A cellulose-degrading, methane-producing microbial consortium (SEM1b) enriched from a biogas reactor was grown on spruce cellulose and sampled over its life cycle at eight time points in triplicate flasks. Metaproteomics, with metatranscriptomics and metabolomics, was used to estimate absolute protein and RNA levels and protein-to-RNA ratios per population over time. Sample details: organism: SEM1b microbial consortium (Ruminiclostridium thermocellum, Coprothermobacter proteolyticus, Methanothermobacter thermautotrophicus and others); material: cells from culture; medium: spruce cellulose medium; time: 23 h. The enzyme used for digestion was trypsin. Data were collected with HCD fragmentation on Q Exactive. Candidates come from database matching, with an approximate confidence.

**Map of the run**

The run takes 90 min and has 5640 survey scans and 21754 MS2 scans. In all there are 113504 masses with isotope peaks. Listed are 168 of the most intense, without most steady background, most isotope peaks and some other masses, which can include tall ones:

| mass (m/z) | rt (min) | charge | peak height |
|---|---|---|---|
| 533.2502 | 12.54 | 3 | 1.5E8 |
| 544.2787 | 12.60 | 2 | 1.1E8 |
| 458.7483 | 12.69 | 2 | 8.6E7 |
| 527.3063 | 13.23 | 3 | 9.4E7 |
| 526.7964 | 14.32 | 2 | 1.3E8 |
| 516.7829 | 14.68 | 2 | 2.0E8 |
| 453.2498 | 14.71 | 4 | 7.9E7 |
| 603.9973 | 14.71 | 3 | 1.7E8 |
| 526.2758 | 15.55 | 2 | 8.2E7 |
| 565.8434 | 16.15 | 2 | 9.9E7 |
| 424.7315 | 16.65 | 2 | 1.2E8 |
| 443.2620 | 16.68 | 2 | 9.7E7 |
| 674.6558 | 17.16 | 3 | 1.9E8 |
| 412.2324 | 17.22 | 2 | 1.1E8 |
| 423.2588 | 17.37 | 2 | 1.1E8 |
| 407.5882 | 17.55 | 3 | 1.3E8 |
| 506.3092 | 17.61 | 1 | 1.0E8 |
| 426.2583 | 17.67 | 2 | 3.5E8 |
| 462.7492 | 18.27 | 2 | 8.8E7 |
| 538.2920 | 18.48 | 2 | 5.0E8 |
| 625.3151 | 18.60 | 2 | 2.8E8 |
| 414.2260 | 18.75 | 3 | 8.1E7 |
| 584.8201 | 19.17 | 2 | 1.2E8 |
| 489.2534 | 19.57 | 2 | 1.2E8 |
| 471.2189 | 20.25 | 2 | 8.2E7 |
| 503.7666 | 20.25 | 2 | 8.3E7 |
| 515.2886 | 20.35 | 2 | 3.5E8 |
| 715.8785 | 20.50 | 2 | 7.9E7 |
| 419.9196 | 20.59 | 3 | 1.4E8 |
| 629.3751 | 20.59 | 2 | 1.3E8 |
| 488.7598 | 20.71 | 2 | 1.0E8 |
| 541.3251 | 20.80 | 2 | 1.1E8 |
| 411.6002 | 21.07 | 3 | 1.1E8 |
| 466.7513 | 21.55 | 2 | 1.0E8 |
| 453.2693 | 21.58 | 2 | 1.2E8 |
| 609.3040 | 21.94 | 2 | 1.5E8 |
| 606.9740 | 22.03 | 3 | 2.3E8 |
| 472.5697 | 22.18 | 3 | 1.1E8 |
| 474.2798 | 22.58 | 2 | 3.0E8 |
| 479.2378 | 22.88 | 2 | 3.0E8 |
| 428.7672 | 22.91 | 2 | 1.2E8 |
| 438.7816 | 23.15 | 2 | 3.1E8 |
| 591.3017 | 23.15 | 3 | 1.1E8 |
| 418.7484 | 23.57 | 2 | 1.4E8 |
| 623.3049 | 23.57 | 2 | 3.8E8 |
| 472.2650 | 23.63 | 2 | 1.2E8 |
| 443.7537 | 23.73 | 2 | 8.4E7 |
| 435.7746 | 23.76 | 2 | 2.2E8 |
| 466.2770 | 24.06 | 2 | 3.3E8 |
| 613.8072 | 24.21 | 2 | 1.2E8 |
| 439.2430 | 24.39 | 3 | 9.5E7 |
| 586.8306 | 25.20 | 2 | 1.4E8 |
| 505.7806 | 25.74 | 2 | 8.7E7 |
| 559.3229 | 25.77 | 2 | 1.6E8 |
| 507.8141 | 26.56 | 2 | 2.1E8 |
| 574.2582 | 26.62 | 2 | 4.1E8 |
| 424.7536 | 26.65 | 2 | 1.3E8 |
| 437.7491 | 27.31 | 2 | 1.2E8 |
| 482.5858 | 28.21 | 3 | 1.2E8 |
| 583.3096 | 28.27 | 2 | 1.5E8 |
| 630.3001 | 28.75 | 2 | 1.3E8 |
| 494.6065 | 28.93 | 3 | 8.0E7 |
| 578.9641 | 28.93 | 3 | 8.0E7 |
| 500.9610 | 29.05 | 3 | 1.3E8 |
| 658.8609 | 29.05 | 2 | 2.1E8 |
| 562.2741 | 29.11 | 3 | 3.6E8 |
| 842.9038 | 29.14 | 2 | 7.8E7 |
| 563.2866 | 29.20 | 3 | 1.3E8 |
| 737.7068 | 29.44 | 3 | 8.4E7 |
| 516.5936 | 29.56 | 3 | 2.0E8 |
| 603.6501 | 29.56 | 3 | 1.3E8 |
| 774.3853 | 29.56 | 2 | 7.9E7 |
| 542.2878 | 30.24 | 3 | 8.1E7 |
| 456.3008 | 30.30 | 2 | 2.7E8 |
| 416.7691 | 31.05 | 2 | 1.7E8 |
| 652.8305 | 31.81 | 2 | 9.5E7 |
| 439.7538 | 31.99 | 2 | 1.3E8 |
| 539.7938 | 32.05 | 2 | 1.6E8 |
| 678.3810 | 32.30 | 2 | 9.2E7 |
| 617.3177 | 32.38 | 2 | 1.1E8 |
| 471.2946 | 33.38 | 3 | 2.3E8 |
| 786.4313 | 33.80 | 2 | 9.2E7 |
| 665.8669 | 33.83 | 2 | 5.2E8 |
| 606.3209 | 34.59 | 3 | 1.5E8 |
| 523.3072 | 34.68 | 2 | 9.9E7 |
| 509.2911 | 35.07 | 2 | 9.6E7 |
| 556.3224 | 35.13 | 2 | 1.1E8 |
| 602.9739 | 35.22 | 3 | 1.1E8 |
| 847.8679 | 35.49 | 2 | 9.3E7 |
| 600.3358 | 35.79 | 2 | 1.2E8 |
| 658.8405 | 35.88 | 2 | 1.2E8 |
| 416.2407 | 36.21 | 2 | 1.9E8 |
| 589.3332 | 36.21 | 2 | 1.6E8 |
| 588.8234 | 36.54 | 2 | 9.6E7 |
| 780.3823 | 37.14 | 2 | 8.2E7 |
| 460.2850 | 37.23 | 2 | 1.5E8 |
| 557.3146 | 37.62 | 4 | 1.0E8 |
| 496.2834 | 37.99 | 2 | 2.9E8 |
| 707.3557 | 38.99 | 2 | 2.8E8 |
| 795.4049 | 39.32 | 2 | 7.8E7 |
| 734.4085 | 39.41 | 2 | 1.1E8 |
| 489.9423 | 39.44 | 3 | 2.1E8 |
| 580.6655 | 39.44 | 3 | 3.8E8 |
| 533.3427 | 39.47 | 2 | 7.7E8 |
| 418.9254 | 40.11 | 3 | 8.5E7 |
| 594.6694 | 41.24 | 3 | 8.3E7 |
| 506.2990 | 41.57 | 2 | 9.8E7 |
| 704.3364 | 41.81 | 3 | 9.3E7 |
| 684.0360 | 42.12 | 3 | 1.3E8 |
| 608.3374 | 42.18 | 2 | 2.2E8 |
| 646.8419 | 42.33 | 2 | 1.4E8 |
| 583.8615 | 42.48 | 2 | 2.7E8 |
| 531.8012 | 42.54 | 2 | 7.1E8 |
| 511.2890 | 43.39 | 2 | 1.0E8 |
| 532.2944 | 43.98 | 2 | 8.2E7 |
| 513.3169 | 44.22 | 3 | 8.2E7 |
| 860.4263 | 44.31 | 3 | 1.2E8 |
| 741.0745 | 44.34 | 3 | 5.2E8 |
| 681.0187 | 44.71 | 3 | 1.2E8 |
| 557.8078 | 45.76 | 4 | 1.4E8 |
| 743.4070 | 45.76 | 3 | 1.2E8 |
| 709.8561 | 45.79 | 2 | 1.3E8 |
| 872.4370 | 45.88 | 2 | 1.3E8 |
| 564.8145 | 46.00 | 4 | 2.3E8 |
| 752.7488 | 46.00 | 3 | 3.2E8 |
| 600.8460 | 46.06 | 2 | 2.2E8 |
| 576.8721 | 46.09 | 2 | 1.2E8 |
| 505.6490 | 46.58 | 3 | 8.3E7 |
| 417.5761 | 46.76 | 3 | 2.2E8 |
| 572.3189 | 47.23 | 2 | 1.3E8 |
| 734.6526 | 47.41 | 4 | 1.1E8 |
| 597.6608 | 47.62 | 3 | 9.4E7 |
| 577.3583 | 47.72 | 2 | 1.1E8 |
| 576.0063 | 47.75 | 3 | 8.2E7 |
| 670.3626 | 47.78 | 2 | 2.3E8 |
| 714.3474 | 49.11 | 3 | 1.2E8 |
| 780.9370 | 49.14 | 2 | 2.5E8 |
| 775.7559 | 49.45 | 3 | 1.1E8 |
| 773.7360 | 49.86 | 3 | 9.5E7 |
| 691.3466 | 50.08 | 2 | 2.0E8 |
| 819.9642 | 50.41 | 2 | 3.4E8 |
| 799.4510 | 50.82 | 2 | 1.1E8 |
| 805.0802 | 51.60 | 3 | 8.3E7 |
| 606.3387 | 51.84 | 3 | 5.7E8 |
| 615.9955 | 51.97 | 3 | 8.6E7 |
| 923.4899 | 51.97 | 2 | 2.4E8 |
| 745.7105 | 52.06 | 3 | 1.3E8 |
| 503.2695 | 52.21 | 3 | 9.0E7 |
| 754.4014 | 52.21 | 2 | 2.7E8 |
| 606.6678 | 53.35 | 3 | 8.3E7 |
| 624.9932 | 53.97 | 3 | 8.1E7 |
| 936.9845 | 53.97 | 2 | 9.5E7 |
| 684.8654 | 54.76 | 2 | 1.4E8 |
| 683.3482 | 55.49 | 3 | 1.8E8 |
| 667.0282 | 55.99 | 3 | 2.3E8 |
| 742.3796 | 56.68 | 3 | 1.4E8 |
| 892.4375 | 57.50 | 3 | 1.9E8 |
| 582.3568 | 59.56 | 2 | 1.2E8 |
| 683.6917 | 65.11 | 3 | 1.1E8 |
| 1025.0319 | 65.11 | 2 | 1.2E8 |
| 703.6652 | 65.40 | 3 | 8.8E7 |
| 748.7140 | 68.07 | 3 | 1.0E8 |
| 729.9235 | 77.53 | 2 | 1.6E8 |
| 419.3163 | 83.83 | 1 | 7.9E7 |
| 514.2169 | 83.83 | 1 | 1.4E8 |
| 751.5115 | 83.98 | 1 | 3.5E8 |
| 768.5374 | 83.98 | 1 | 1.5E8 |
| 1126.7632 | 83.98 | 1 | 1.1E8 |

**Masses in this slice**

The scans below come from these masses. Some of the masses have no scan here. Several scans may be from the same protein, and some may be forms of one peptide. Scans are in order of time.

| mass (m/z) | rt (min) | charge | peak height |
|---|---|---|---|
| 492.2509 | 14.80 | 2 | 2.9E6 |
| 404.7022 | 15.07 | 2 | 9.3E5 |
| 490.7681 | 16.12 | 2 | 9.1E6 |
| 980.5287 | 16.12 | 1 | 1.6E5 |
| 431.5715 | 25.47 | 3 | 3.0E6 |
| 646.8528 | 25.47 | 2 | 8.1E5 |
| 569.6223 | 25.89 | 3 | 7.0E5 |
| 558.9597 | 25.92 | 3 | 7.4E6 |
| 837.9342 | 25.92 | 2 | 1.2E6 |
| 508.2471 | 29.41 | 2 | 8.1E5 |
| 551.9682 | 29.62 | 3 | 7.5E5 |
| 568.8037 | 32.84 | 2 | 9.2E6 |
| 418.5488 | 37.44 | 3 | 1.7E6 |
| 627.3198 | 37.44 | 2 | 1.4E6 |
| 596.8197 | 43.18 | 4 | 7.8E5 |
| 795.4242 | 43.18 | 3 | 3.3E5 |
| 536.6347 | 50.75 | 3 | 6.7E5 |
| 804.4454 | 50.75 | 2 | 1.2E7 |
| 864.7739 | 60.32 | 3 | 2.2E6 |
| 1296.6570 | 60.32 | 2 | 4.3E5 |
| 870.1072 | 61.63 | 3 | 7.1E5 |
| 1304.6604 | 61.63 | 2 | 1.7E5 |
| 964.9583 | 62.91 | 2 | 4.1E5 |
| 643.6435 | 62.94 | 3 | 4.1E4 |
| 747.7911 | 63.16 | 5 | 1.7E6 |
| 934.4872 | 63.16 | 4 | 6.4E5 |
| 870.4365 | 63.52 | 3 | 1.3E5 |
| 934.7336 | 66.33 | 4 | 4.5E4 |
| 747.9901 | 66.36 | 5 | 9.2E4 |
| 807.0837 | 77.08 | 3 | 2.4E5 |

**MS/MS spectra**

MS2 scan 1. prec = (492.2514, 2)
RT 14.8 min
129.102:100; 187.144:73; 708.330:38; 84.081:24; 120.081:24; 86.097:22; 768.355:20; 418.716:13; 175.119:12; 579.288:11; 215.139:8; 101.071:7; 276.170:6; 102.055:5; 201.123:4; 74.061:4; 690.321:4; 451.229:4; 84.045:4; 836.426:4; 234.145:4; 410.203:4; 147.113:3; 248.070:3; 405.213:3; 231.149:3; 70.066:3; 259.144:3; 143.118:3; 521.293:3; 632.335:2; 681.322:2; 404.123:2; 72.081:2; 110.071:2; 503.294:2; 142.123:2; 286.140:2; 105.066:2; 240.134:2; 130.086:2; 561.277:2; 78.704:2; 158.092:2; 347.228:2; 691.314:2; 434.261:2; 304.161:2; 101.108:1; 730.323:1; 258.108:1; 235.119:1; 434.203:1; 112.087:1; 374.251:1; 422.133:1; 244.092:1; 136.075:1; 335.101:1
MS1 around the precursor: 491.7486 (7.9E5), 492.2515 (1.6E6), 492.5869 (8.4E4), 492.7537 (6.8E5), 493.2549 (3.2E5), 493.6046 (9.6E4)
Proposed peptides:
  TISC(+57.02)SSLSK via the M+1 peak, 98%
Protein: Aminotransferase (Cthe_2793, A3DJ63, Acetivibrio thermocellus)
Peak assignments: 147.113 (y1); 234.145 (y2); 347.228 (y3); 434.261 (y4); 521.293 (y5); 681.322 (y6); 768.355 (y7); 215.139 (b2); 129.102 (y1-H2O); 130.086 (y1-NH3); 74.061 (a1); 187.144 (a2); 335.101 (internal SC(+57.02)S); 422.133 (internal SC(+57.02)SS); 84.081 (imm. K-NH3); 86.097 (imm. L/I); 101.108 (imm. K)

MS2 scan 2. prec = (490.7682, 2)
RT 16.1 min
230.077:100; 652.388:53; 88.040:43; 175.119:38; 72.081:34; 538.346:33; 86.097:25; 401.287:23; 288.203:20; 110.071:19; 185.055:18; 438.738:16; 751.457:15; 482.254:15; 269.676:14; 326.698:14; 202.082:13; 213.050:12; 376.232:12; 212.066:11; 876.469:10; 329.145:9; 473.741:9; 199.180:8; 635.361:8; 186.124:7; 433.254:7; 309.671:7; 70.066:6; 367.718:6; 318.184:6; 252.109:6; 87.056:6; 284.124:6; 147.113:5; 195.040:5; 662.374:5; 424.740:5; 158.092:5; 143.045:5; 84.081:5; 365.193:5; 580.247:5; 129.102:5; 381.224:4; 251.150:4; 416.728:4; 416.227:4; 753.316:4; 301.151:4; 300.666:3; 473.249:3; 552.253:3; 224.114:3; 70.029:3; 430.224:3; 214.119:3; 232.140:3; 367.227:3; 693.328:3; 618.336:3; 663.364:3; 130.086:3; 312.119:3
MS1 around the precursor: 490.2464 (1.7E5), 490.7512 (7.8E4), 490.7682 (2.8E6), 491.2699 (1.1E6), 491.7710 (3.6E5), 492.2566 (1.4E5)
Proposed peptides:
  DNVNHLIR, 99%
Protein: Aminotransferase (Cthe_2793, A3DJ63, Acetivibrio thermocellus)
Peak assignments: 175.119 (y1); 288.203 (y2); 401.287 (y3); 538.346 (y4); 269.676 (y4++); 652.388 (y5); 326.698 (y5++); 751.457 (y6); 376.232 (y6++); 433.254 (y7++); 230.077 (b2); 329.145 (b3); 580.247 (b5); 693.328 (b6); 158.092 (y1-NH3); 635.361 (y5-NH3); 318.184 (y5-NH3++); 367.718 (y6-NH3++); 424.740 (y7-NH3++); 212.066 (b2-H2O); 213.050 (b2-NH3); 312.119 (b3-NH3); 88.040 (a1); 202.082 (a2); 301.151 (a3); 552.253 (a5); 482.254 (parent-NH3++); 186.124 (internal NV-CO); 214.119 (internal NV); 224.114 (internal NH-CO); 251.150 (internal HL); 252.109 (internal NH); 365.193 (internal NHL); 72.081 (imm. V); 86.097 (imm. L/I); 87.056 (imm. N); 110.071 (imm. H)

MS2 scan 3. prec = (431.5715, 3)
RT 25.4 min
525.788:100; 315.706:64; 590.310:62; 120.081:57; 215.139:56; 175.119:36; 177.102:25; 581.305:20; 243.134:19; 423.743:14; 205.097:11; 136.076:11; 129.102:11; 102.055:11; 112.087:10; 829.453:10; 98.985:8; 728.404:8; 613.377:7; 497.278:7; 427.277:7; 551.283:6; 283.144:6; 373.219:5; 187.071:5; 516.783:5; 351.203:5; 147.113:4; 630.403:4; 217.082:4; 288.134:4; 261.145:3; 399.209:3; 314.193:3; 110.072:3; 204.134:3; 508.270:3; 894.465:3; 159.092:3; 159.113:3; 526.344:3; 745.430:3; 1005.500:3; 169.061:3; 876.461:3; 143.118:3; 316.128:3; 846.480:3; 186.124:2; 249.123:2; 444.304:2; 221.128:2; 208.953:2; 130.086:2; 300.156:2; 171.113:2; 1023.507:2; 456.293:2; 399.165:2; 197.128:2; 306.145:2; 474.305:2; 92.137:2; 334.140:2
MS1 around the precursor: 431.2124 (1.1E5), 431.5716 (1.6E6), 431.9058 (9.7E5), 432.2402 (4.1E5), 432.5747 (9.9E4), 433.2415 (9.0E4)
Proposed peptides:
  IEGFTDSVIRR, 99%
Protein: Aminotransferase (Cthe_2793, A3DJ63, Acetivibrio thermocellus)
Peak assignments: 175.119 (y1); 444.304 (y3); 630.403 (y5); 315.706 (y5++); 745.430 (y6); 373.219 (y6++); 846.480 (y7); 423.743 (y7++); 497.278 (y8++); 525.788 (y9++); 590.310 (y10++); 243.134 (b2); 300.156 (b3); 314.193 (y2-NH3); 427.277 (y3-NH3); 526.344 (y4-NH3); 613.377 (y5-NH3); 728.404 (y6-NH3); 829.453 (y7-NH3); 516.783 (y9-H2O++); 581.305 (y10-H2O++); 551.283 (b10-NH3++); 215.139 (a2); 169.061 (internal EG-H2O); 177.102 (internal GF-CO); 187.071 (internal EG); 205.097 (internal GF); 217.082 (internal TD); 221.128 (internal FT-CO); 249.123 (internal FT); 288.134 (internal GFT-H2O); 306.145 (internal GFT); 316.128 (internal EGF-H2O); 334.140 (internal EGF); 456.293 (internal SVIR); 102.055 (imm. E); 112.087 (imm. R-NH3); 120.081 (imm. F)

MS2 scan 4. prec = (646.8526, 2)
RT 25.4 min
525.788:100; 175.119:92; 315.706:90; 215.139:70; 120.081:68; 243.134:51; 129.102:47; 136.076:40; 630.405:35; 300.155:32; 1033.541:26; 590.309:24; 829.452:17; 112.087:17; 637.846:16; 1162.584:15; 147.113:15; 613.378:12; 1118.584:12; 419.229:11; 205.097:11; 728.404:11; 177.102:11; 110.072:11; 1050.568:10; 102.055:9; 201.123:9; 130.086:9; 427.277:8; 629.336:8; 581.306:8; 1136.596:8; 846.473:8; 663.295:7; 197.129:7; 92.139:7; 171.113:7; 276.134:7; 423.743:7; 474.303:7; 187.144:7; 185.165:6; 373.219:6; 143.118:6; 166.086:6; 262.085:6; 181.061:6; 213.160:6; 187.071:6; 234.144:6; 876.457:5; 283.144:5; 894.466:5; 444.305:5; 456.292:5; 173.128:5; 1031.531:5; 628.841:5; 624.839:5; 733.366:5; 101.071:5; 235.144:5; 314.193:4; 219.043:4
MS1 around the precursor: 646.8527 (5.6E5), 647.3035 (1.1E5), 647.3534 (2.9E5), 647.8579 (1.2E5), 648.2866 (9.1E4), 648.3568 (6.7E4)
The same neutral mass as scan 3, at another charge and at about the same time. The peaks in common include scan 3's y3, y5, y5++, y6++, y7, y7++, y9++ and y10++.
Proposed peptides:
  IEGFTDSVIRR, 99%
Protein: Aminotransferase (Cthe_2793, A3DJ63, Acetivibrio thermocellus)
Peak assignments: 175.119 (y1); 444.305 (y3); 630.405 (y5); 315.706 (y5++); 373.219 (y6++); 846.473 (y7); 423.743 (y7++); 1050.568 (y9); 525.788 (y9++); 590.309 (y10++); 243.134 (b2); 300.155 (b3); 663.295 (b6); 1118.584 (b10); 314.193 (y2-NH3); 427.277 (y3-NH3); 613.378 (y5-NH3); 728.404 (y6-NH3); 829.452 (y7-NH3); 1033.541 (y9-NH3); 1162.584 (y10-NH3); 581.306 (y10-H2O++); 215.139 (a2); 637.846 (parent-H2O++); 177.102 (internal GF-CO); 185.165 (internal VI-CO); 187.071 (internal EG); 205.097 (internal GF); 213.160 (internal VI); 456.292 (internal SVIR); 102.055 (imm. E); 112.087 (imm. R-NH3); 120.081 (imm. F)

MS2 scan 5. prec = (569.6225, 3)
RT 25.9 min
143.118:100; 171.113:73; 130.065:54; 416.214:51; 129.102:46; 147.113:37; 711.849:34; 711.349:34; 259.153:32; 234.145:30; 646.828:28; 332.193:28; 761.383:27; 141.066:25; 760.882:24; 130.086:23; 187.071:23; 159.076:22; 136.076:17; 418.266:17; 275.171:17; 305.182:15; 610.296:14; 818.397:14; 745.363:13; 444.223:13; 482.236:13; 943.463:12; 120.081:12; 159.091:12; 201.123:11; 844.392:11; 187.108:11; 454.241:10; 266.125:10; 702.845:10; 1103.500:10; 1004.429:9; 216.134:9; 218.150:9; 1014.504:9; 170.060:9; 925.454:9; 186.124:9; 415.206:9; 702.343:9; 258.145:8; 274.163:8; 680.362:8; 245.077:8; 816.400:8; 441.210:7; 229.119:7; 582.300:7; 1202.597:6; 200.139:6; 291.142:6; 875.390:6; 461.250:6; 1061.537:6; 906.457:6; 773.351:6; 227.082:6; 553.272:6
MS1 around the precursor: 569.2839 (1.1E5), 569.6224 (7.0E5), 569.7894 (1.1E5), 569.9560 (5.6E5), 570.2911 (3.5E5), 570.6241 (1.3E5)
Proposed peptides: unassigned

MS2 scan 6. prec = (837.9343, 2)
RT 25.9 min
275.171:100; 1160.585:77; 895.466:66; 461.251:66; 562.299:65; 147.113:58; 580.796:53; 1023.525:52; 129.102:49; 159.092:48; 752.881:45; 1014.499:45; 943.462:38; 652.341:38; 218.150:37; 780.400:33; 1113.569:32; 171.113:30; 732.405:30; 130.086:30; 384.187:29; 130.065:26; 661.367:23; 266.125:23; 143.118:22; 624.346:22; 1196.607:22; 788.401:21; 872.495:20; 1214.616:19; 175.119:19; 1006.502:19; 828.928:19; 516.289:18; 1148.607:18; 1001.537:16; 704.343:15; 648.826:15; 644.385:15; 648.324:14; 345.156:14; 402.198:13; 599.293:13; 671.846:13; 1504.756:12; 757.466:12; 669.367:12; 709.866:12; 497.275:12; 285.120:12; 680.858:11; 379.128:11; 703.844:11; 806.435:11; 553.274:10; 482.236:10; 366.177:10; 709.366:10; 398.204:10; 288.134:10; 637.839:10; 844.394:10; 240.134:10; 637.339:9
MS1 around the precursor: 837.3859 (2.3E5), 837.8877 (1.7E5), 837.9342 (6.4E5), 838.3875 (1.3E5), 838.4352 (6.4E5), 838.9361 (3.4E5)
Proposed peptides:
  VASGSIHQYAVTWGAK, 99%
Protein: Aminotransferase (Cthe_2793, A3DJ63, Acetivibrio thermocellus)
Peak assignments: 147.113 (y1); 218.150 (y2); 275.171 (y3); 461.251 (y4); 562.299 (y5); 661.367 (y6); 732.405 (y7); 895.466 (y8); 1023.525 (y9); 1160.585 (y10); 580.796 (y10++); 637.339 (y11++); 680.858 (y12++); 709.366 (y13++); 1504.756 (y14); 752.881 (y14++); 788.401 (y15++); 171.113 (b2); 402.198 (b5); 652.341 (b7); 780.400 (b8); 943.462 (b9); 1014.499 (b10); 1113.569 (b11); 1214.616 (b12); 129.102 (y1-H2O); 130.086 (y1-NH3); 1006.502 (y9-NH3); 671.846 (y12-H2O++); 240.134 (b3-H2O); 384.187 (b5-H2O); 497.275 (b6-H2O); 1196.607 (b12-H2O); 599.293 (b12-NH3++); 143.118 (a2); 624.346 (a7); 828.928 (parent-H2O++); 266.125 (internal HQ); 288.134 (internal TW); 345.156 (internal TWG); 159.092 (imm. W); 637.839 (y11++ isotope); 709.866 (y13++ isotope)

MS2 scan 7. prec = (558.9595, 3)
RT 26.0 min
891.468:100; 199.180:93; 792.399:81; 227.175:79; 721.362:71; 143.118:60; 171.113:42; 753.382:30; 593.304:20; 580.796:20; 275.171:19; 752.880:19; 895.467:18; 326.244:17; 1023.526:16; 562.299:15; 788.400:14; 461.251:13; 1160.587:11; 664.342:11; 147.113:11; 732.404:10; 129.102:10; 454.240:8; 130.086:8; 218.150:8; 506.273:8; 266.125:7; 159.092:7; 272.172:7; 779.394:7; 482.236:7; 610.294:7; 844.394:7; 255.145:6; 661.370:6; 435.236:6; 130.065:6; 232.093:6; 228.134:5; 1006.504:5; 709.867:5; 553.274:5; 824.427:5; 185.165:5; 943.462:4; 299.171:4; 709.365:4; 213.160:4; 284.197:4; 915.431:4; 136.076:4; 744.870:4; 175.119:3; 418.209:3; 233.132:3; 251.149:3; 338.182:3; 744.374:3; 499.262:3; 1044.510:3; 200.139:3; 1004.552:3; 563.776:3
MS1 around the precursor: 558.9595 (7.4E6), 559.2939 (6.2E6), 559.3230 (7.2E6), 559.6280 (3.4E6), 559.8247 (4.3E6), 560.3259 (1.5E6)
The same neutral mass as scan 6, in a different charge state and at about the same time. Shared peaks include scan 6's y7, y8, y9, y10, y10++, y13++, y14++ and y15++.
Proposed peptides:
  VASGSIHQYAVTWGAK, 99%
Protein: Aminotransferase (Cthe_2793, A3DJ63, Acetivibrio thermocellus)
Peak assignments: 147.113 (y1); 218.150 (y2); 275.171 (y3); 461.251 (y4); 562.299 (y5); 661.370 (y6); 732.404 (y7); 895.467 (y8); 1023.526 (y9); 1160.587 (y10); 580.796 (y10++); 709.365 (y13++); 752.880 (y14++); 788.400 (y15++); 171.113 (b2); 943.462 (b9); 129.102 (y1-H2O); 130.086 (y1-NH3); 200.139 (y2-H2O); 1006.504 (y9-NH3); 744.374 (y14-NH3++); 779.394 (y15-H2O++); 143.118 (a2); 232.093 (internal SGS); 338.182 (internal SIH); 136.076 (imm. Y); 159.092 (imm. W); 709.867 (y13++ isotope); 744.870 (y14-NH3++ isotope); 753.382 (y14++ isotope)
Probably co-isolated: LIVAGASAYPR/2 at m/z 559.32, with 175.119 (y1); 227.175 (b2); 272.172 (y2); 326.244 (b3); 435.236 (y3); 506.273 (y4); 593.304 (y5); 664.342 (y6); 721.362 (y7); 792.399 (y8); 891.468 (y9); 1004.552 (y10)

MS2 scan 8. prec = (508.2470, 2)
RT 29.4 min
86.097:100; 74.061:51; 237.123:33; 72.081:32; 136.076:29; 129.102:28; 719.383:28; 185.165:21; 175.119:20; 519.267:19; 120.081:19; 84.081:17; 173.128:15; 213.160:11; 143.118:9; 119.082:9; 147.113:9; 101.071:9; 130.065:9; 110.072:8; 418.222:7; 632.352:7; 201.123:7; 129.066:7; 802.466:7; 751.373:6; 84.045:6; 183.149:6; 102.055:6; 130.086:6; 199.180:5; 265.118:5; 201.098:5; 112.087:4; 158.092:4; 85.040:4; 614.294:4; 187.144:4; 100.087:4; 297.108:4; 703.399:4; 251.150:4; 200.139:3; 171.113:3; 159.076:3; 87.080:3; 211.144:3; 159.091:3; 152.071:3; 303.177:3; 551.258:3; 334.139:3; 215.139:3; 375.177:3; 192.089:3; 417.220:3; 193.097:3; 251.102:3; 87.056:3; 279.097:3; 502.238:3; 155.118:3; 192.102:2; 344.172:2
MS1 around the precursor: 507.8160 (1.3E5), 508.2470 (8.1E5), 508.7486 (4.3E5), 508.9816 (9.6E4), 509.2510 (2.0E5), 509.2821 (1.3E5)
Proposed peptides: unknown

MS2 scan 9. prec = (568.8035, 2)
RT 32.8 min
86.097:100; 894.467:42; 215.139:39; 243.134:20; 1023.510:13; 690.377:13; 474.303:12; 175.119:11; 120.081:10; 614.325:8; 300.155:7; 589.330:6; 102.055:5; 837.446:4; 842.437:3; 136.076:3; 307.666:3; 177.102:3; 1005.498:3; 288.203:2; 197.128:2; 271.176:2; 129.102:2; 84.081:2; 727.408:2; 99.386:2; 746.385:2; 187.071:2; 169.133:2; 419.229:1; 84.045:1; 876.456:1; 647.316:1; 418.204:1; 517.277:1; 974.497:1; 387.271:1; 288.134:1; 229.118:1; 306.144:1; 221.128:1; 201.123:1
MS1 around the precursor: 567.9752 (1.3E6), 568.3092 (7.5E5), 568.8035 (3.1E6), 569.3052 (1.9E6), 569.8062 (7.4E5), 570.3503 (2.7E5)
Relative to scan 4, this peptide measures about 156.10 Da lighter. The peaks in common include that scan's b2, b3 and y1. Shifted by that mass: that scan's y3 to 288.203 (y2 here), y5 to 474.303 (y4 here), y7 to 690.377 (y6 here), y9 to 894.467 (y8 here).
Proposed peptides:
  IEGFTDSVIR, 99%
Protein: Aminotransferase (Cthe_2793, A3DJ63, Acetivibrio thermocellus)
Peak assignments: 175.119 (y1); 288.203 (y2); 387.271 (y3); 474.303 (y4); 589.330 (y5); 690.377 (y6); 837.446 (y7); 419.229 (y7++); 894.467 (y8); 1023.510 (y9); 243.134 (b2); 300.155 (b3); 271.176 (y2-NH3); 876.456 (y8-H2O); 1005.498 (y9-H2O); 215.139 (a2); 187.071 (internal EG); 288.134 (internal GFT-H2O); 306.144 (internal GFT); 84.045 (imm. E-H2O); 86.097 (imm. L/I); 102.055 (imm. E); 120.081 (imm. F)

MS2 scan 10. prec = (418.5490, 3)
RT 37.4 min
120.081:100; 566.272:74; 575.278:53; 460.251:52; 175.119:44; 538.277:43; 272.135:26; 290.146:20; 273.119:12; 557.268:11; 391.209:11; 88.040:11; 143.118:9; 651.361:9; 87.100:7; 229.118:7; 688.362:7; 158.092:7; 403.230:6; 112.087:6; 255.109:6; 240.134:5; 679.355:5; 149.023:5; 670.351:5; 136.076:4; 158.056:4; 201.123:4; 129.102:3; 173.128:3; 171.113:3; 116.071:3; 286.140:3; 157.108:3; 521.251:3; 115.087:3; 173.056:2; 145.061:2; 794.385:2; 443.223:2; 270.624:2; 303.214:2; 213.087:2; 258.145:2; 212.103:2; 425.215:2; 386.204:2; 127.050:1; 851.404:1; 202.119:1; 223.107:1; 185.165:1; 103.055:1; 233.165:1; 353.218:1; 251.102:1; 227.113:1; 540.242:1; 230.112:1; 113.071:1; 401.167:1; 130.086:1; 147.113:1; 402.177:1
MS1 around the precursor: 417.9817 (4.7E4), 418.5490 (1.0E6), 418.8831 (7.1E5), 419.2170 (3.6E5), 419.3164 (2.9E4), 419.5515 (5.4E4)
Proposed peptides:
  RDFFLDGLDR, 99%
Protein: Aminotransferase (Cthe_2793, A3DJ63, Acetivibrio thermocellus)
Peak assignments: 175.119 (y1); 290.146 (y2); 403.230 (y3); 202.119 (y3++); 460.251 (y4); 575.278 (y5); 688.362 (y6); 272.135 (b2); 566.272 (b4); 679.355 (b5); 794.385 (b6); 851.404 (b7); 157.108 (y1-H2O); 158.092 (y1-NH3); 273.119 (y2-NH3); 386.204 (y3-NH3); 443.223 (y4-NH3); 557.268 (y5-H2O); 670.351 (y6-H2O); 255.109 (b2-NH3); 402.177 (b3-NH3); 391.209 (a3); 538.277 (a4); 651.361 (a5); 143.118 (internal GL-CO); 145.061 (internal DG-CO); 171.113 (internal GL); 173.056 (internal DG); 201.123 (internal LD-CO); 229.118 (internal LD); 286.140 (internal LDG); 401.167 (internal DGLD); 88.040 (imm. D); 112.087 (imm. R-NH3); 120.081 (imm. F)

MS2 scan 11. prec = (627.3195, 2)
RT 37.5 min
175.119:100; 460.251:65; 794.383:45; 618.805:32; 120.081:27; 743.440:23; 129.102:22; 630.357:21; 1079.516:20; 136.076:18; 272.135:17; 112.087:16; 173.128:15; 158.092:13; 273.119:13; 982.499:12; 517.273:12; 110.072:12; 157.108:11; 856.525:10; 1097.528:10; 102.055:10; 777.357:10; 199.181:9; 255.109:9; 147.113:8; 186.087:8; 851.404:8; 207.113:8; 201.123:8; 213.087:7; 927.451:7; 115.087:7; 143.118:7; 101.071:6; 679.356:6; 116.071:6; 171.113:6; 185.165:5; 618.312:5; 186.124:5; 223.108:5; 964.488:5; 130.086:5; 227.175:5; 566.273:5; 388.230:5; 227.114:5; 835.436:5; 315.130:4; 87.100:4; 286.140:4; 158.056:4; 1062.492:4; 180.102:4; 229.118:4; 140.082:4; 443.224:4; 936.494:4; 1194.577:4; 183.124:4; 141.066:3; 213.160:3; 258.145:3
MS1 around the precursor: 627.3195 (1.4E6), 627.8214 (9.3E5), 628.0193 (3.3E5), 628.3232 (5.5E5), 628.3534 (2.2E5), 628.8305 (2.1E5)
Same neutral mass as scan 10, at another charge and at about the same time. The peaks in common include that scan's b2, b4, b5, b6, b7, y1 and y4.
Proposed peptides:
  RDFFLDGLDR, 99%
Protein: Aminotransferase (Cthe_2793, A3DJ63, Acetivibrio thermocellus)
Peak assignments: 175.119 (y1); 460.251 (y4); 835.436 (y7); 982.499 (y8); 1097.528 (y9); 272.135 (b2); 566.273 (b4); 679.356 (b5); 794.383 (b6); 851.404 (b7); 964.488 (b8); 1079.516 (b9); 157.108 (y1-H2O); 158.092 (y1-NH3); 273.119 (y2-NH3); 443.224 (y4-NH3); 255.109 (b2-NH3); 777.357 (b6-NH3); 1062.492 (b9-NH3); 936.494 (a8); 618.312 (parent-H2O++); 618.805 (parent-NH3++); 143.118 (internal GL-CO); 171.113 (internal GL); 201.123 (internal LD-CO); 229.118 (internal LD); 286.140 (internal LDG); 112.087 (imm. R-NH3); 120.081 (imm. F)

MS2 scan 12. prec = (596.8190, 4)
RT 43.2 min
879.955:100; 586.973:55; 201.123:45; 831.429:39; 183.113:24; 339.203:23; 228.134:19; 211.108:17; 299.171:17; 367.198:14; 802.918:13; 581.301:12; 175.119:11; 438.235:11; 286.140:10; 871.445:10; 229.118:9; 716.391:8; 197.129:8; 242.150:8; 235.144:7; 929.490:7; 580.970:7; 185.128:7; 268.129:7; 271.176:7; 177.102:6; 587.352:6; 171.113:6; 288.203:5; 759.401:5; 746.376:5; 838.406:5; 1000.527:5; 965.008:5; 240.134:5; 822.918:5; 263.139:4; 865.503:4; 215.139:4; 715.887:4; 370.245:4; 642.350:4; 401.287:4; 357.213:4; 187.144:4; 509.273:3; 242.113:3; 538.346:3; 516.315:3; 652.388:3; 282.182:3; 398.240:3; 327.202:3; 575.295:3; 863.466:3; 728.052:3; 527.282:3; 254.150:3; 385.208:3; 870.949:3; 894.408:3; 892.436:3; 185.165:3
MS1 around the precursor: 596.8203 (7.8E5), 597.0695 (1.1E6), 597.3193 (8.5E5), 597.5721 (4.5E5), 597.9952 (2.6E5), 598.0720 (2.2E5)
Compared with scan 2, the neutral mass is about 1403.73 Da heavier. The peaks in common include scan 2's y1, y2, y3, y4 and y5.
Proposed peptides:
  EVGVAAVPGSSFFRDNVNHLIR, 99%
Protein: Aminotransferase (Cthe_2793, A3DJ63, Acetivibrio thermocellus)
Peak assignments: 175.119 (y1); 288.203 (y2); 401.287 (y3); 538.346 (y4); 652.388 (y5); 865.503 (y7); 642.350 (y10++); 715.887 (y11++); 759.401 (y12++); 802.918 (y13++); 831.429 (y14++); 879.955 (y15++); 586.973 (y15+++); 929.490 (y16++); 965.008 (y17++); 1000.527 (y18++); 229.118 (b2); 286.140 (b3); 385.208 (b4); 527.282 (b6); 271.176 (y2-NH3); 822.918 (y14-NH3++); 870.949 (y15-H2O++); 871.445 (y15-NH3++); 211.108 (b2-H2O); 268.129 (b3-H2O); 367.198 (b4-H2O); 438.235 (b5-H2O); 509.273 (b6-H2O); 201.123 (a2); 357.213 (a4); 171.113 (internal VA); 197.129 (internal VP); 228.134 (internal GVA); 242.113 (internal PGS); 242.150 (internal VAA); 254.150 (internal VPG); 299.171 (internal GVAA); 327.202 (internal VGVA); 339.203 (internal AAVP)

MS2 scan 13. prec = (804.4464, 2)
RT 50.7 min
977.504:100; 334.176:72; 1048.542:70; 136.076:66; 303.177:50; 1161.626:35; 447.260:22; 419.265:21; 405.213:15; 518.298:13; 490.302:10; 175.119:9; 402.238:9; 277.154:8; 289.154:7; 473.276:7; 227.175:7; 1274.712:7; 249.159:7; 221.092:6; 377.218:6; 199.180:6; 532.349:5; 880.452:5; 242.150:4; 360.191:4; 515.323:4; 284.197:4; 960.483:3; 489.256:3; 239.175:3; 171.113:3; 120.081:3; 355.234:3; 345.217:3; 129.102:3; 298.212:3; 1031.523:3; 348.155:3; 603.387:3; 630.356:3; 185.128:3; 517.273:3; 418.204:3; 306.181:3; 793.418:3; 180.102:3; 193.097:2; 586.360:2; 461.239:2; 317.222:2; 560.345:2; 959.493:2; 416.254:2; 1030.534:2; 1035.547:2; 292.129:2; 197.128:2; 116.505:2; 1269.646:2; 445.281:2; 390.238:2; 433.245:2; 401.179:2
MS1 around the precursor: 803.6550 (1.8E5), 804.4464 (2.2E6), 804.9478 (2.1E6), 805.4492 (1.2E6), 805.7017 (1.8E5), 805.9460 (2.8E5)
Proposed peptides:
  LGYLIAPSYIVDGAR, 99%
Protein: Aminotransferase (Cthe_2793, A3DJ63, Acetivibrio thermocellus)
Peak assignments: 175.119 (y1); 303.177 (y3); 418.204 (y4); 517.273 (y5); 630.356 (y6); 793.418 (y7); 880.452 (y8); 977.504 (y9); 489.256 (y9++); 1048.542 (y10); 1161.626 (y11); 1274.712 (y12); 171.113 (b2); 334.176 (b3); 447.260 (b4); 560.345 (b5); 401.179 (y4-NH3); 959.493 (y9-H2O); 960.483 (y9-NH3); 1030.534 (y10-H2O); 1031.523 (y10-NH3); 306.181 (a3); 419.265 (a4); 532.349 (a5); 185.128 (internal IA); 193.097 (internal GY-CO); 199.180 (internal LI-CO); 221.092 (internal GY); 227.175 (internal LI); 249.159 (internal YL-CO); 277.154 (internal YL); 298.212 (internal LIA); 348.155 (internal PSY); 390.238 (internal YLI); 461.239 (internal PSYI); 136.076 (imm. Y)

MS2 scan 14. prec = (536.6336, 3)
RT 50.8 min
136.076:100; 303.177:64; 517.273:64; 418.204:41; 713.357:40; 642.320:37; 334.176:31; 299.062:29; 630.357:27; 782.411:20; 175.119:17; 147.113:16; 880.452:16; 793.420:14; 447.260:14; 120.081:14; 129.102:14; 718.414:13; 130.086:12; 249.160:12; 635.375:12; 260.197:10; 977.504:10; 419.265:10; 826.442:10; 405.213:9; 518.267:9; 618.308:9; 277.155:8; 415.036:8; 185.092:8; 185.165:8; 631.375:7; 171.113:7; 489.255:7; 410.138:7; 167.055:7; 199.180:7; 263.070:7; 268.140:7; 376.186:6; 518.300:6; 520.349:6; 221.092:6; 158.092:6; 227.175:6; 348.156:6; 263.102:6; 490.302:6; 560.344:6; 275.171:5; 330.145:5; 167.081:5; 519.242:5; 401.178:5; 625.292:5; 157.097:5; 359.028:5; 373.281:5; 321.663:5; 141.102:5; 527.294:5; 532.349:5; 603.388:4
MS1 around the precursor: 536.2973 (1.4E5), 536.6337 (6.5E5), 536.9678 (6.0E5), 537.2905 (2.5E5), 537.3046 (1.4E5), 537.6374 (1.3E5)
Same neutral mass as scan 13, in a different charge state and at about the same time. Recurring here: scan 13's y3, y4, y5, y6, y7, y8, y9 and y9++.
Proposed peptides:
  LGYLIAPSYIVDGAR, 99%
Protein: Aminotransferase (Cthe_2793, A3DJ63, Acetivibrio thermocellus)
Peak assignments: 175.119 (y1); 303.177 (y3); 418.204 (y4); 517.273 (y5); 630.357 (y6); 793.420 (y7); 880.452 (y8); 977.504 (y9); 489.255 (y9++); 171.113 (b2); 334.176 (b3); 447.260 (b4); 560.344 (b5); 158.092 (y1-NH3); 401.178 (y4-NH3); 419.265 (a4); 532.349 (a5); 157.097 (internal PS-CO); 167.081 (internal PS-H2O); 185.092 (internal PS); 199.180 (internal LI-CO); 221.092 (internal GY); 227.175 (internal LI); 249.160 (internal YL-CO); 277.155 (internal YL); 330.145 (internal PSY-H2O); 348.156 (internal PSY); 136.076 (imm. Y)

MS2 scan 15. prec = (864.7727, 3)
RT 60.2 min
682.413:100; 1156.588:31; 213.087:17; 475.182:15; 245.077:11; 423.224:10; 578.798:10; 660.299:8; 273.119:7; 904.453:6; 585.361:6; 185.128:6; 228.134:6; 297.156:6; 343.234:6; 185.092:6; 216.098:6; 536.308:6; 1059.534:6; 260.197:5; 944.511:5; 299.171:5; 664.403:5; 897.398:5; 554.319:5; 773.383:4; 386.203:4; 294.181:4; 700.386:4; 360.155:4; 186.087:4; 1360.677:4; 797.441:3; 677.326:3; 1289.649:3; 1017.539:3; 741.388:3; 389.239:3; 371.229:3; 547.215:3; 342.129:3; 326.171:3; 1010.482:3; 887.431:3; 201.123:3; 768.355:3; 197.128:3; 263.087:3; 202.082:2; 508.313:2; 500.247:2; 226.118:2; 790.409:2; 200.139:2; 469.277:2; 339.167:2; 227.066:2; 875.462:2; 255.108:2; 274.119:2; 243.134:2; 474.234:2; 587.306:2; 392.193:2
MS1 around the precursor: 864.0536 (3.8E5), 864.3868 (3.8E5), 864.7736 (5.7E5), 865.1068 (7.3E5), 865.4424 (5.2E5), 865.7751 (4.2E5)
Proposed peptides:
  IANSYGAINLSQGFPDFDPPVELK, 99%
Protein: Aminotransferase (Cthe_2793, A3DJ63, Acetivibrio thermocellus)
Peak assignments: 260.197 (y2); 389.239 (y3); 585.361 (y5); 682.413 (y6); 797.441 (y7); 944.511 (y8); 1059.534 (y9); 1156.588 (y10); 578.798 (y10++); 1360.677 (y12); 185.128 (b2); 299.171 (b3); 386.203 (b4); 677.326 (b7); 790.409 (b8); 904.453 (b9); 1017.539 (b10); 1289.649 (b13); 371.229 (y3-H2O); 664.403 (y6-H2O); 660.299 (b7-NH3); 773.383 (b8-NH3); 887.431 (b9-NH3); 185.092 (internal PD-CO); 186.087 (internal AN); 197.128 (internal PV); 200.139 (internal IN-CO); 201.123 (internal LS); 202.082 (internal NS); 213.087 (internal PD); 216.098 (internal SQ); 228.134 (internal IN); 243.134 (internal EL); 255.108 (internal ANS-H2O); 273.119 (internal ANS); 294.181 (internal PPV); 326.171 (internal PVE); 360.155 (internal FPD); 423.224 (internal PPVE); 475.182 (internal PDFD); 536.308 (internal PPVEL)

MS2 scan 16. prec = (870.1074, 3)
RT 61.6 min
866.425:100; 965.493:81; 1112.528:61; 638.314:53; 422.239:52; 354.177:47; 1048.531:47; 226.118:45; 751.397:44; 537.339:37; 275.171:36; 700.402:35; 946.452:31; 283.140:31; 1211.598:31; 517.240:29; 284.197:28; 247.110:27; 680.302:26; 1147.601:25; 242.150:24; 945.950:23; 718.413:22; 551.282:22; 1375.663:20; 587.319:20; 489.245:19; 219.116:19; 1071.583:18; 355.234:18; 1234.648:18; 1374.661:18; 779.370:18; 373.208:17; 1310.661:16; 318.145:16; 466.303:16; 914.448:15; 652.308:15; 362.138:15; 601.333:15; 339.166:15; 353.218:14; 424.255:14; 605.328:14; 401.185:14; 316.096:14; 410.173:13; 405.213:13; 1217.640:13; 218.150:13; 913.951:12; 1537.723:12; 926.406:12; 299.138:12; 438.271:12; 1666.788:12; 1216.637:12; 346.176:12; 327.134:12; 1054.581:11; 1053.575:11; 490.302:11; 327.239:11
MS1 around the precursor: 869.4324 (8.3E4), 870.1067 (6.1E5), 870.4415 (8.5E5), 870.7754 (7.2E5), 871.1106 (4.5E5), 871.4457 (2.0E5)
Proposed peptides:
  LGLAYTVPQGAYYVM(+15.99)VDISEFGAK, 99%
Protein: Aminotransferase (Cthe_2793, A3DJ63, Acetivibrio thermocellus)
Peak assignments: 218.150 (y2); 275.171 (y3); 422.239 (y4); 551.282 (y5); 638.314 (y6); 751.397 (y7); 866.425 (y8); 965.493 (y9); 1112.528 (y10); 1211.598 (y11); 1374.661 (y12); 1537.723 (y13); 945.950 (y17++); 284.197 (b3); 355.234 (b4); 718.413 (b7); 1071.583 (b11); 1234.648 (b12); 405.213 (y4-NH3); 1048.531 (y10-CH4SO); 1147.601 (y11-CH4SO); 1310.661 (y12-CH4SO); 913.951 (y17-CH4SO++); 601.333 (b6-H2O); 700.402 (b7-H2O); 1053.575 (b11-H2O); 1216.637 (b12-H2O); 327.239 (a4); 219.116 (internal VM(+15.99)-CO); 226.118 (internal PQ); 242.150 (internal GLA); 247.110 (internal VM(+15.99)); 283.140 (internal PQG); 299.138 (internal YY-CO); 327.134 (internal YY); 346.176 (internal VM(+15.99)V); 354.177 (internal PQGA); 362.138 (internal M(+15.99)VD); 410.173 (internal YVM(+15.99)); 517.240 (internal PQGAY); 680.302 (internal PQGAYY); 914.448 (y17-CH4SO++ isotope); 946.452 (y17++ isotope); 1054.581 (b11-H2O isotope); 1217.640 (b12-H2O isotope); 1375.663 (y12 isotope)

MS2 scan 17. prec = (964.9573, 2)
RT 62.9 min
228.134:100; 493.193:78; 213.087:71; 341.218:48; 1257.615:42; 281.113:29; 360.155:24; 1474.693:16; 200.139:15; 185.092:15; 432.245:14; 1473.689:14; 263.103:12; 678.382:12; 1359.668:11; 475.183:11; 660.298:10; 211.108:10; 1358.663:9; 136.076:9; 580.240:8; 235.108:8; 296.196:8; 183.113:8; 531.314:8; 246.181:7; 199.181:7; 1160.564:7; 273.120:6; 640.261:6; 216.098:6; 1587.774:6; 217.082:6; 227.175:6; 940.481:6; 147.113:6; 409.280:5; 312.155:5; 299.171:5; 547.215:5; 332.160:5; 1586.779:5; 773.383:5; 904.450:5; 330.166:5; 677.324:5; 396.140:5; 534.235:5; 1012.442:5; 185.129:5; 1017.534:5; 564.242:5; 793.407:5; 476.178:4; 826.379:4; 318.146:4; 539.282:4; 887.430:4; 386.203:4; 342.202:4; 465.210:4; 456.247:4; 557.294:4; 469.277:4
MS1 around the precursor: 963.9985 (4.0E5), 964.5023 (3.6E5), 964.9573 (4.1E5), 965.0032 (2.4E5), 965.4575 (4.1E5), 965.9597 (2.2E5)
Compared with scan 15, this peptide measures about 663.40 Da lighter. The peaks in common include scan 15's b2, b3, b4, b7, b9 and b10. Moved by the same mass: that scan's y8 to 281.113 (y2 here), y9 to 396.140 (y3 here), y10 to 493.193 (y4 here).
Proposed peptides:
  IANSYGAINLSQGFPDFD, 99%
Protein: Aminotransferase (Cthe_2793, A3DJ63, Acetivibrio thermocellus)
Peak assignments: 281.113 (y2); 396.140 (y3); 493.193 (y4); 640.261 (y5); 185.129 (b2); 299.171 (b3); 386.203 (b4); 677.324 (b7); 904.450 (b9); 1017.534 (b10); 263.103 (y2-H2O); 475.183 (y4-H2O); 660.298 (b7-NH3); 773.383 (b8-NH3); 887.430 (b9-NH3); 273.120 (internal ANS); 341.218 (internal INL); 360.155 (internal FPD); 136.076 (imm. Y)

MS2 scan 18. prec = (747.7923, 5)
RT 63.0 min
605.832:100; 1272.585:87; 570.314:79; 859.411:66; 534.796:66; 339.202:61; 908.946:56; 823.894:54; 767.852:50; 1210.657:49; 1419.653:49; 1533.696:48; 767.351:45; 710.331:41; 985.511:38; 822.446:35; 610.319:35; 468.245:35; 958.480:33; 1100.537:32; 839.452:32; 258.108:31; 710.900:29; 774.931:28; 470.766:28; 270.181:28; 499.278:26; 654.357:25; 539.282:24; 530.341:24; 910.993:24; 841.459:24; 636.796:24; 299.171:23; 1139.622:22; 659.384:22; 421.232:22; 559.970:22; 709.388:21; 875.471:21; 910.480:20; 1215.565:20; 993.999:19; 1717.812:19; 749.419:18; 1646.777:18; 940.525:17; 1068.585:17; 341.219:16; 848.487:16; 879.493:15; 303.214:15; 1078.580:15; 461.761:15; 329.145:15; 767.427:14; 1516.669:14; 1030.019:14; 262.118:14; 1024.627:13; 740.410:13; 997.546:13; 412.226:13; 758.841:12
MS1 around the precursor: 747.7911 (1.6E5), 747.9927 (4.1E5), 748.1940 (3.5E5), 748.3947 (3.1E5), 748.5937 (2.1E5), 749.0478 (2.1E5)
Proposed peptides:
  KVHDFLTVGAAAPLQEAAVVALNFGDDYYENLKR, 99%
Protein: Aminotransferase (Cthe_2793, A3DJ63, Acetivibrio thermocellus)
Peak assignments: 303.214 (y2); 530.341 (y4); 659.384 (y5); 822.446 (y6); 985.511 (y7); 1100.537 (y8); 1215.565 (y9); 1272.585 (y10); 636.796 (y10++); 1419.653 (y11); 710.331 (y11++); 1533.696 (y12); 767.351 (y12++); 1646.777 (y13); 823.894 (y13++); 1717.812 (y14); 859.411 (y14++); 908.946 (y15++); 958.480 (y16++); 993.999 (y17++); 740.410 (b6); 841.459 (b7); 421.232 (b7++); 940.525 (b8); 470.766 (b8++); 997.546 (b9); 499.278 (b9++); 1068.585 (b10); 534.796 (b10++); 1139.622 (b11); 570.314 (b11++); 1210.657 (b12); 605.832 (b12++); 654.357 (b13++); 710.900 (b14++); 774.931 (b15++); 839.452 (b16++); 559.970 (b16+++); 910.480 (b18++); 1516.669 (y12-NH3); 758.841 (y12-NH3++); 412.226 (b7-H2O++); 461.761 (b8-H2O++); 258.108 (internal QE); 262.118 (internal NF); 270.181 (internal AVV); 299.171 (internal ALN); 329.145 (internal QEA); 339.202 (internal PLQ); 341.219 (internal AAVV); 468.245 (internal PLQE); 539.282 (internal PLQEA); 610.319 (internal PLQEAA); 767.852 (y12++ isotope)

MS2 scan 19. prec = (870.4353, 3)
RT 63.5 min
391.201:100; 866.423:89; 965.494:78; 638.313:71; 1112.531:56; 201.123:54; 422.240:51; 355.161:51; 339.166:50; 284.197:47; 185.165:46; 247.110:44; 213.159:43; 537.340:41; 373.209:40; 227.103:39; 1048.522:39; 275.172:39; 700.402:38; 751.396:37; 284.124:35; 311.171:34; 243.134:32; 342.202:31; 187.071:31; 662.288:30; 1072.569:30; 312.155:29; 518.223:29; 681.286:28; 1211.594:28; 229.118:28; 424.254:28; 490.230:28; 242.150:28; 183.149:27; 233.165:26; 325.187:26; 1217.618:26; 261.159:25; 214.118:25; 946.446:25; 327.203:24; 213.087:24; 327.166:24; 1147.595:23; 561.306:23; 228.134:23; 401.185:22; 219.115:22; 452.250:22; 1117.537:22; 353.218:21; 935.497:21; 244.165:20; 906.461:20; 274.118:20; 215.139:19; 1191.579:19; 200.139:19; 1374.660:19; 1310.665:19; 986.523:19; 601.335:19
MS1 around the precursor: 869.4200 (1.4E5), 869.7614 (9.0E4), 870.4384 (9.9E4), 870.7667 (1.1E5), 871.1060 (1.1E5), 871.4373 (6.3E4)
Relative to scan 16, the neutral mass is about 0.98 Da heavier. Shared peaks include that scan's y4, y6, y7, y8, y9, y10, y11 and y12. Moved by the same mass, divided by the ion's charge: scan 16's b11 to 1072.569, y17++ to 946.446.
Proposed peptides:
  LGLAYTVPQ(+0.98)GAYYVM(+15.99)VDISEFGAK, 95%
Protein: Aminotransferase (Cthe_2793, A3DJ63, Acetivibrio thermocellus)
Peak assignments: 275.172 (y3); 422.240 (y4); 638.313 (y6); 751.396 (y7); 866.423 (y8); 965.494 (y9); 1112.531 (y10); 1211.594 (y11); 1374.660 (y12); 946.446 (y17++); 284.197 (b3); 1072.569 (b11); 200.139 (y2-H2O); 201.123 (y2-NH3); 1147.595 (y11-CH4SO); 1310.665 (y12-CH4SO); 601.335 (b6-H2O); 700.402 (b7-H2O); 1217.618 (b12-H2O); 242.150 (internal GLA); 284.124 (internal PQ(+0.98)G); 355.161 (internal PQ(+0.98)GA); 518.223 (internal PQ(+0.98)GAY); 681.286 (internal PQ(+0.98)GAYY)

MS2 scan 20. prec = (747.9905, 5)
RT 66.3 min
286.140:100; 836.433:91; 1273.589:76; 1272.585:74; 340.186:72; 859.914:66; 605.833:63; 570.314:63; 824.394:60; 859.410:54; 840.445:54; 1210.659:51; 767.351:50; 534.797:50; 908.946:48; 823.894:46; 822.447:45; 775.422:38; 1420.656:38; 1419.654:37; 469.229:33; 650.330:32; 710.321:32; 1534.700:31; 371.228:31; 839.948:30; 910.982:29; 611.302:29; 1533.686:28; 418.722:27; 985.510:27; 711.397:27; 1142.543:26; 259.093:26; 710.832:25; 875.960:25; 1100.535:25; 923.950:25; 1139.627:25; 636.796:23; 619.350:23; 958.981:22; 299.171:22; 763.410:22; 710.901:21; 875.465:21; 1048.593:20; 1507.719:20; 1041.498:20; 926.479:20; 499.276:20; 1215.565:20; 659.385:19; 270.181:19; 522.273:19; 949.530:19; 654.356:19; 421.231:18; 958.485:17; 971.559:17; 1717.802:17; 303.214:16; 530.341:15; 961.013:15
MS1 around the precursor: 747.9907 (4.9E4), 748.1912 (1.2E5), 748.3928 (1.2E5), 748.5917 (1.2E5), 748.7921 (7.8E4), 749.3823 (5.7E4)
Against scan 18, the neutral mass is about 0.99 Da heavier. Recurring here: that scan's y11, y12, y12++, y13++, y14, y14++, y15++ and y16++. Moved by the same mass, divided by the ion's charge: that scan's b15++ to 775.422, b16++ to 839.948, b18++ to 910.982.
Proposed peptides:
  KVHDFLTVGAAAPLQ(+0.98)EAAVVALNFGDDYYENLKR, 98%
Protein: Aminotransferase (Cthe_2793, A3DJ63, Acetivibrio thermocellus)
Peak assignments: 303.214 (y2); 530.341 (y4); 659.385 (y5); 822.447 (y6); 985.510 (y7); 1100.535 (y8); 1215.565 (y9); 1272.585 (y10); 636.796 (y10++); 1419.654 (y11); 1533.686 (y12); 767.351 (y12++); 823.894 (y13++); 1717.802 (y14); 859.410 (y14++); 908.946 (y15++); 958.485 (y16++); 421.231 (b7++); 499.276 (b9++); 534.797 (b10++); 1139.627 (b11); 570.314 (b11++); 1210.659 (b12); 605.833 (b12++); 654.356 (b13++); 710.901 (b14++); 775.422 (b15++); 839.948 (b16++); 875.465 (b17++); 910.982 (b18++); 259.093 (internal Q(+0.98)E); 270.181 (internal AVV); 299.171 (internal ALN); 340.186 (internal PLQ(+0.98)); 371.228 (internal LTVG); 469.229 (internal PLQ(+0.98)E); 611.302 (internal PLQ(+0.98)EAA); 711.397 (b14++ isotope); 824.394 (y13++ isotope); 840.445 (b16++ isotope); 859.914 (y14++ isotope); 875.960 (b17++ isotope); 958.981 (y16++ isotope); 1273.589 (y10 isotope); 1420.656 (y11 isotope); 1534.700 (y12 isotope)

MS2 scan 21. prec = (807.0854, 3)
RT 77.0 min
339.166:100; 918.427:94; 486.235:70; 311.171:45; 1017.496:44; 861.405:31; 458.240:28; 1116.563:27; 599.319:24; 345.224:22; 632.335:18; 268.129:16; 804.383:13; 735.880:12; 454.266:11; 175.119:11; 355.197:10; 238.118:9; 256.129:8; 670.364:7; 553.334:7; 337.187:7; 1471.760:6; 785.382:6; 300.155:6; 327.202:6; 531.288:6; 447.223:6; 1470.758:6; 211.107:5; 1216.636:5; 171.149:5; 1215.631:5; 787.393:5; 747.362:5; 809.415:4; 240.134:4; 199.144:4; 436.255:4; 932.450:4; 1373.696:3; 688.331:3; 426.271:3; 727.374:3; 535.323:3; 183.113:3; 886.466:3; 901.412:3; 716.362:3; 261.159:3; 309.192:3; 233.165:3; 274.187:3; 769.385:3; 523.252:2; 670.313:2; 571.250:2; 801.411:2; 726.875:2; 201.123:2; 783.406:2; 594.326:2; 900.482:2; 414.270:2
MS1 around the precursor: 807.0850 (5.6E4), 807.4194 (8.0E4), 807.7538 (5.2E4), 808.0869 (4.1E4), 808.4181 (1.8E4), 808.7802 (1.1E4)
Proposed peptides: not identified

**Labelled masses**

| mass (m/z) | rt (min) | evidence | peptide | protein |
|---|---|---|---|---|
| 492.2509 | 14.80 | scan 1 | TISC(+57.02)SSLSK via the M+1 peak | Aminotransferase (A3DJ63) |
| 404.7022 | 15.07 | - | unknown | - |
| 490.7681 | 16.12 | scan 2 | DNVNHLIR | Aminotransferase (A3DJ63) |
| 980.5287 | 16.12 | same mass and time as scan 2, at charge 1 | DNVNHLIR | Aminotransferase (A3DJ63) |
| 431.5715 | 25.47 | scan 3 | IEGFTDSVIRR | Aminotransferase (A3DJ63) |
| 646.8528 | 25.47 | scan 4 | IEGFTDSVIRR | Aminotransferase (A3DJ63) |
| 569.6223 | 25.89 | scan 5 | unknown | - |
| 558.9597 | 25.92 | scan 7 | VASGSIHQYAVTWGAK | Aminotransferase (A3DJ63) |
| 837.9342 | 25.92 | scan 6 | VASGSIHQYAVTWGAK | Aminotransferase (A3DJ63) |
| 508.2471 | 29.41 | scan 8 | unknown | - |
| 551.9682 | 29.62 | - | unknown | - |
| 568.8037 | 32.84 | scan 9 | IEGFTDSVIR | Aminotransferase (A3DJ63) |
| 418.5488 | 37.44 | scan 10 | RDFFLDGLDR | Aminotransferase (A3DJ63) |
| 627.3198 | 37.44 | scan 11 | RDFFLDGLDR | Aminotransferase (A3DJ63) |
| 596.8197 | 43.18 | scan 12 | EVGVAAVPGSSFFRDNVNHLIR | Aminotransferase (A3DJ63) |
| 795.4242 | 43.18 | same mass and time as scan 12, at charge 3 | EVGVAAVPGSSFFRDNVNHLIR | Aminotransferase (A3DJ63) |
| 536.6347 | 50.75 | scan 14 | LGYLIAPSYIVDGAR | Aminotransferase (A3DJ63) |
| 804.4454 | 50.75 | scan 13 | LGYLIAPSYIVDGAR | Aminotransferase (A3DJ63) |
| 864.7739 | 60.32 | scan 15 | IANSYGAINLSQGFPDFDPPVELK | Aminotransferase (A3DJ63) |
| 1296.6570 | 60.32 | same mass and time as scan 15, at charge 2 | IANSYGAINLSQGFPDFDPPVELK | Aminotransferase (A3DJ63) |
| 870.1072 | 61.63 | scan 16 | LGLAYTVPQGAYYVM(+15.99)VDISEFGAK | Aminotransferase (A3DJ63) |
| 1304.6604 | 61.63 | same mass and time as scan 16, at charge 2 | LGLAYTVPQGAYYVM(+15.99)VDISEFGAK | Aminotransferase (A3DJ63) |
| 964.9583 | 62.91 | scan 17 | IANSYGAINLSQGFPDFD | Aminotransferase (A3DJ63) |
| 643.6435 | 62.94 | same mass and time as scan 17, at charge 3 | IANSYGAINLSQGFPDFD | Aminotransferase (A3DJ63) |
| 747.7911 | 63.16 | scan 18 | KVHDFLTVGAAAPLQEAAVVALNFGDDYYENLKR | Aminotransferase (A3DJ63) |
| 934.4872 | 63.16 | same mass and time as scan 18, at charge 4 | KVHDFLTVGAAAPLQEAAVVALNFGDDYYENLKR | Aminotransferase (A3DJ63) |
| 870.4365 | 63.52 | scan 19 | LGLAYTVPQ(+0.98)GAYYVM(+15.99)VDISEFGAK | Aminotransferase (A3DJ63) |
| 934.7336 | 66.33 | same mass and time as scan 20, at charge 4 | KVHDFLTVGAAAPLQ(+0.98)EAAVVALNFGDDYYENLKR | Aminotransferase (A3DJ63) |
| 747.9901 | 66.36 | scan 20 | KVHDFLTVGAAAPLQ(+0.98)EAAVVALNFGDDYYENLKR | Aminotransferase (A3DJ63) |
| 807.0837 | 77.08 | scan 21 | unknown | - |

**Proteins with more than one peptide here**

- Scans 1, 2, 3, 4, 6, 7, 9, 10, 11, 12, 13, 14, 15, 16, 17, 18, 19 and 20: 12 peptides of Aminotransferase (Cthe_2793, A3DJ63, Acetivibrio thermocellus). These scans cover residues 8-18, 22-45, 51-66, 224-232, 241-289, 295-328 and 340-361 of its 390 residues.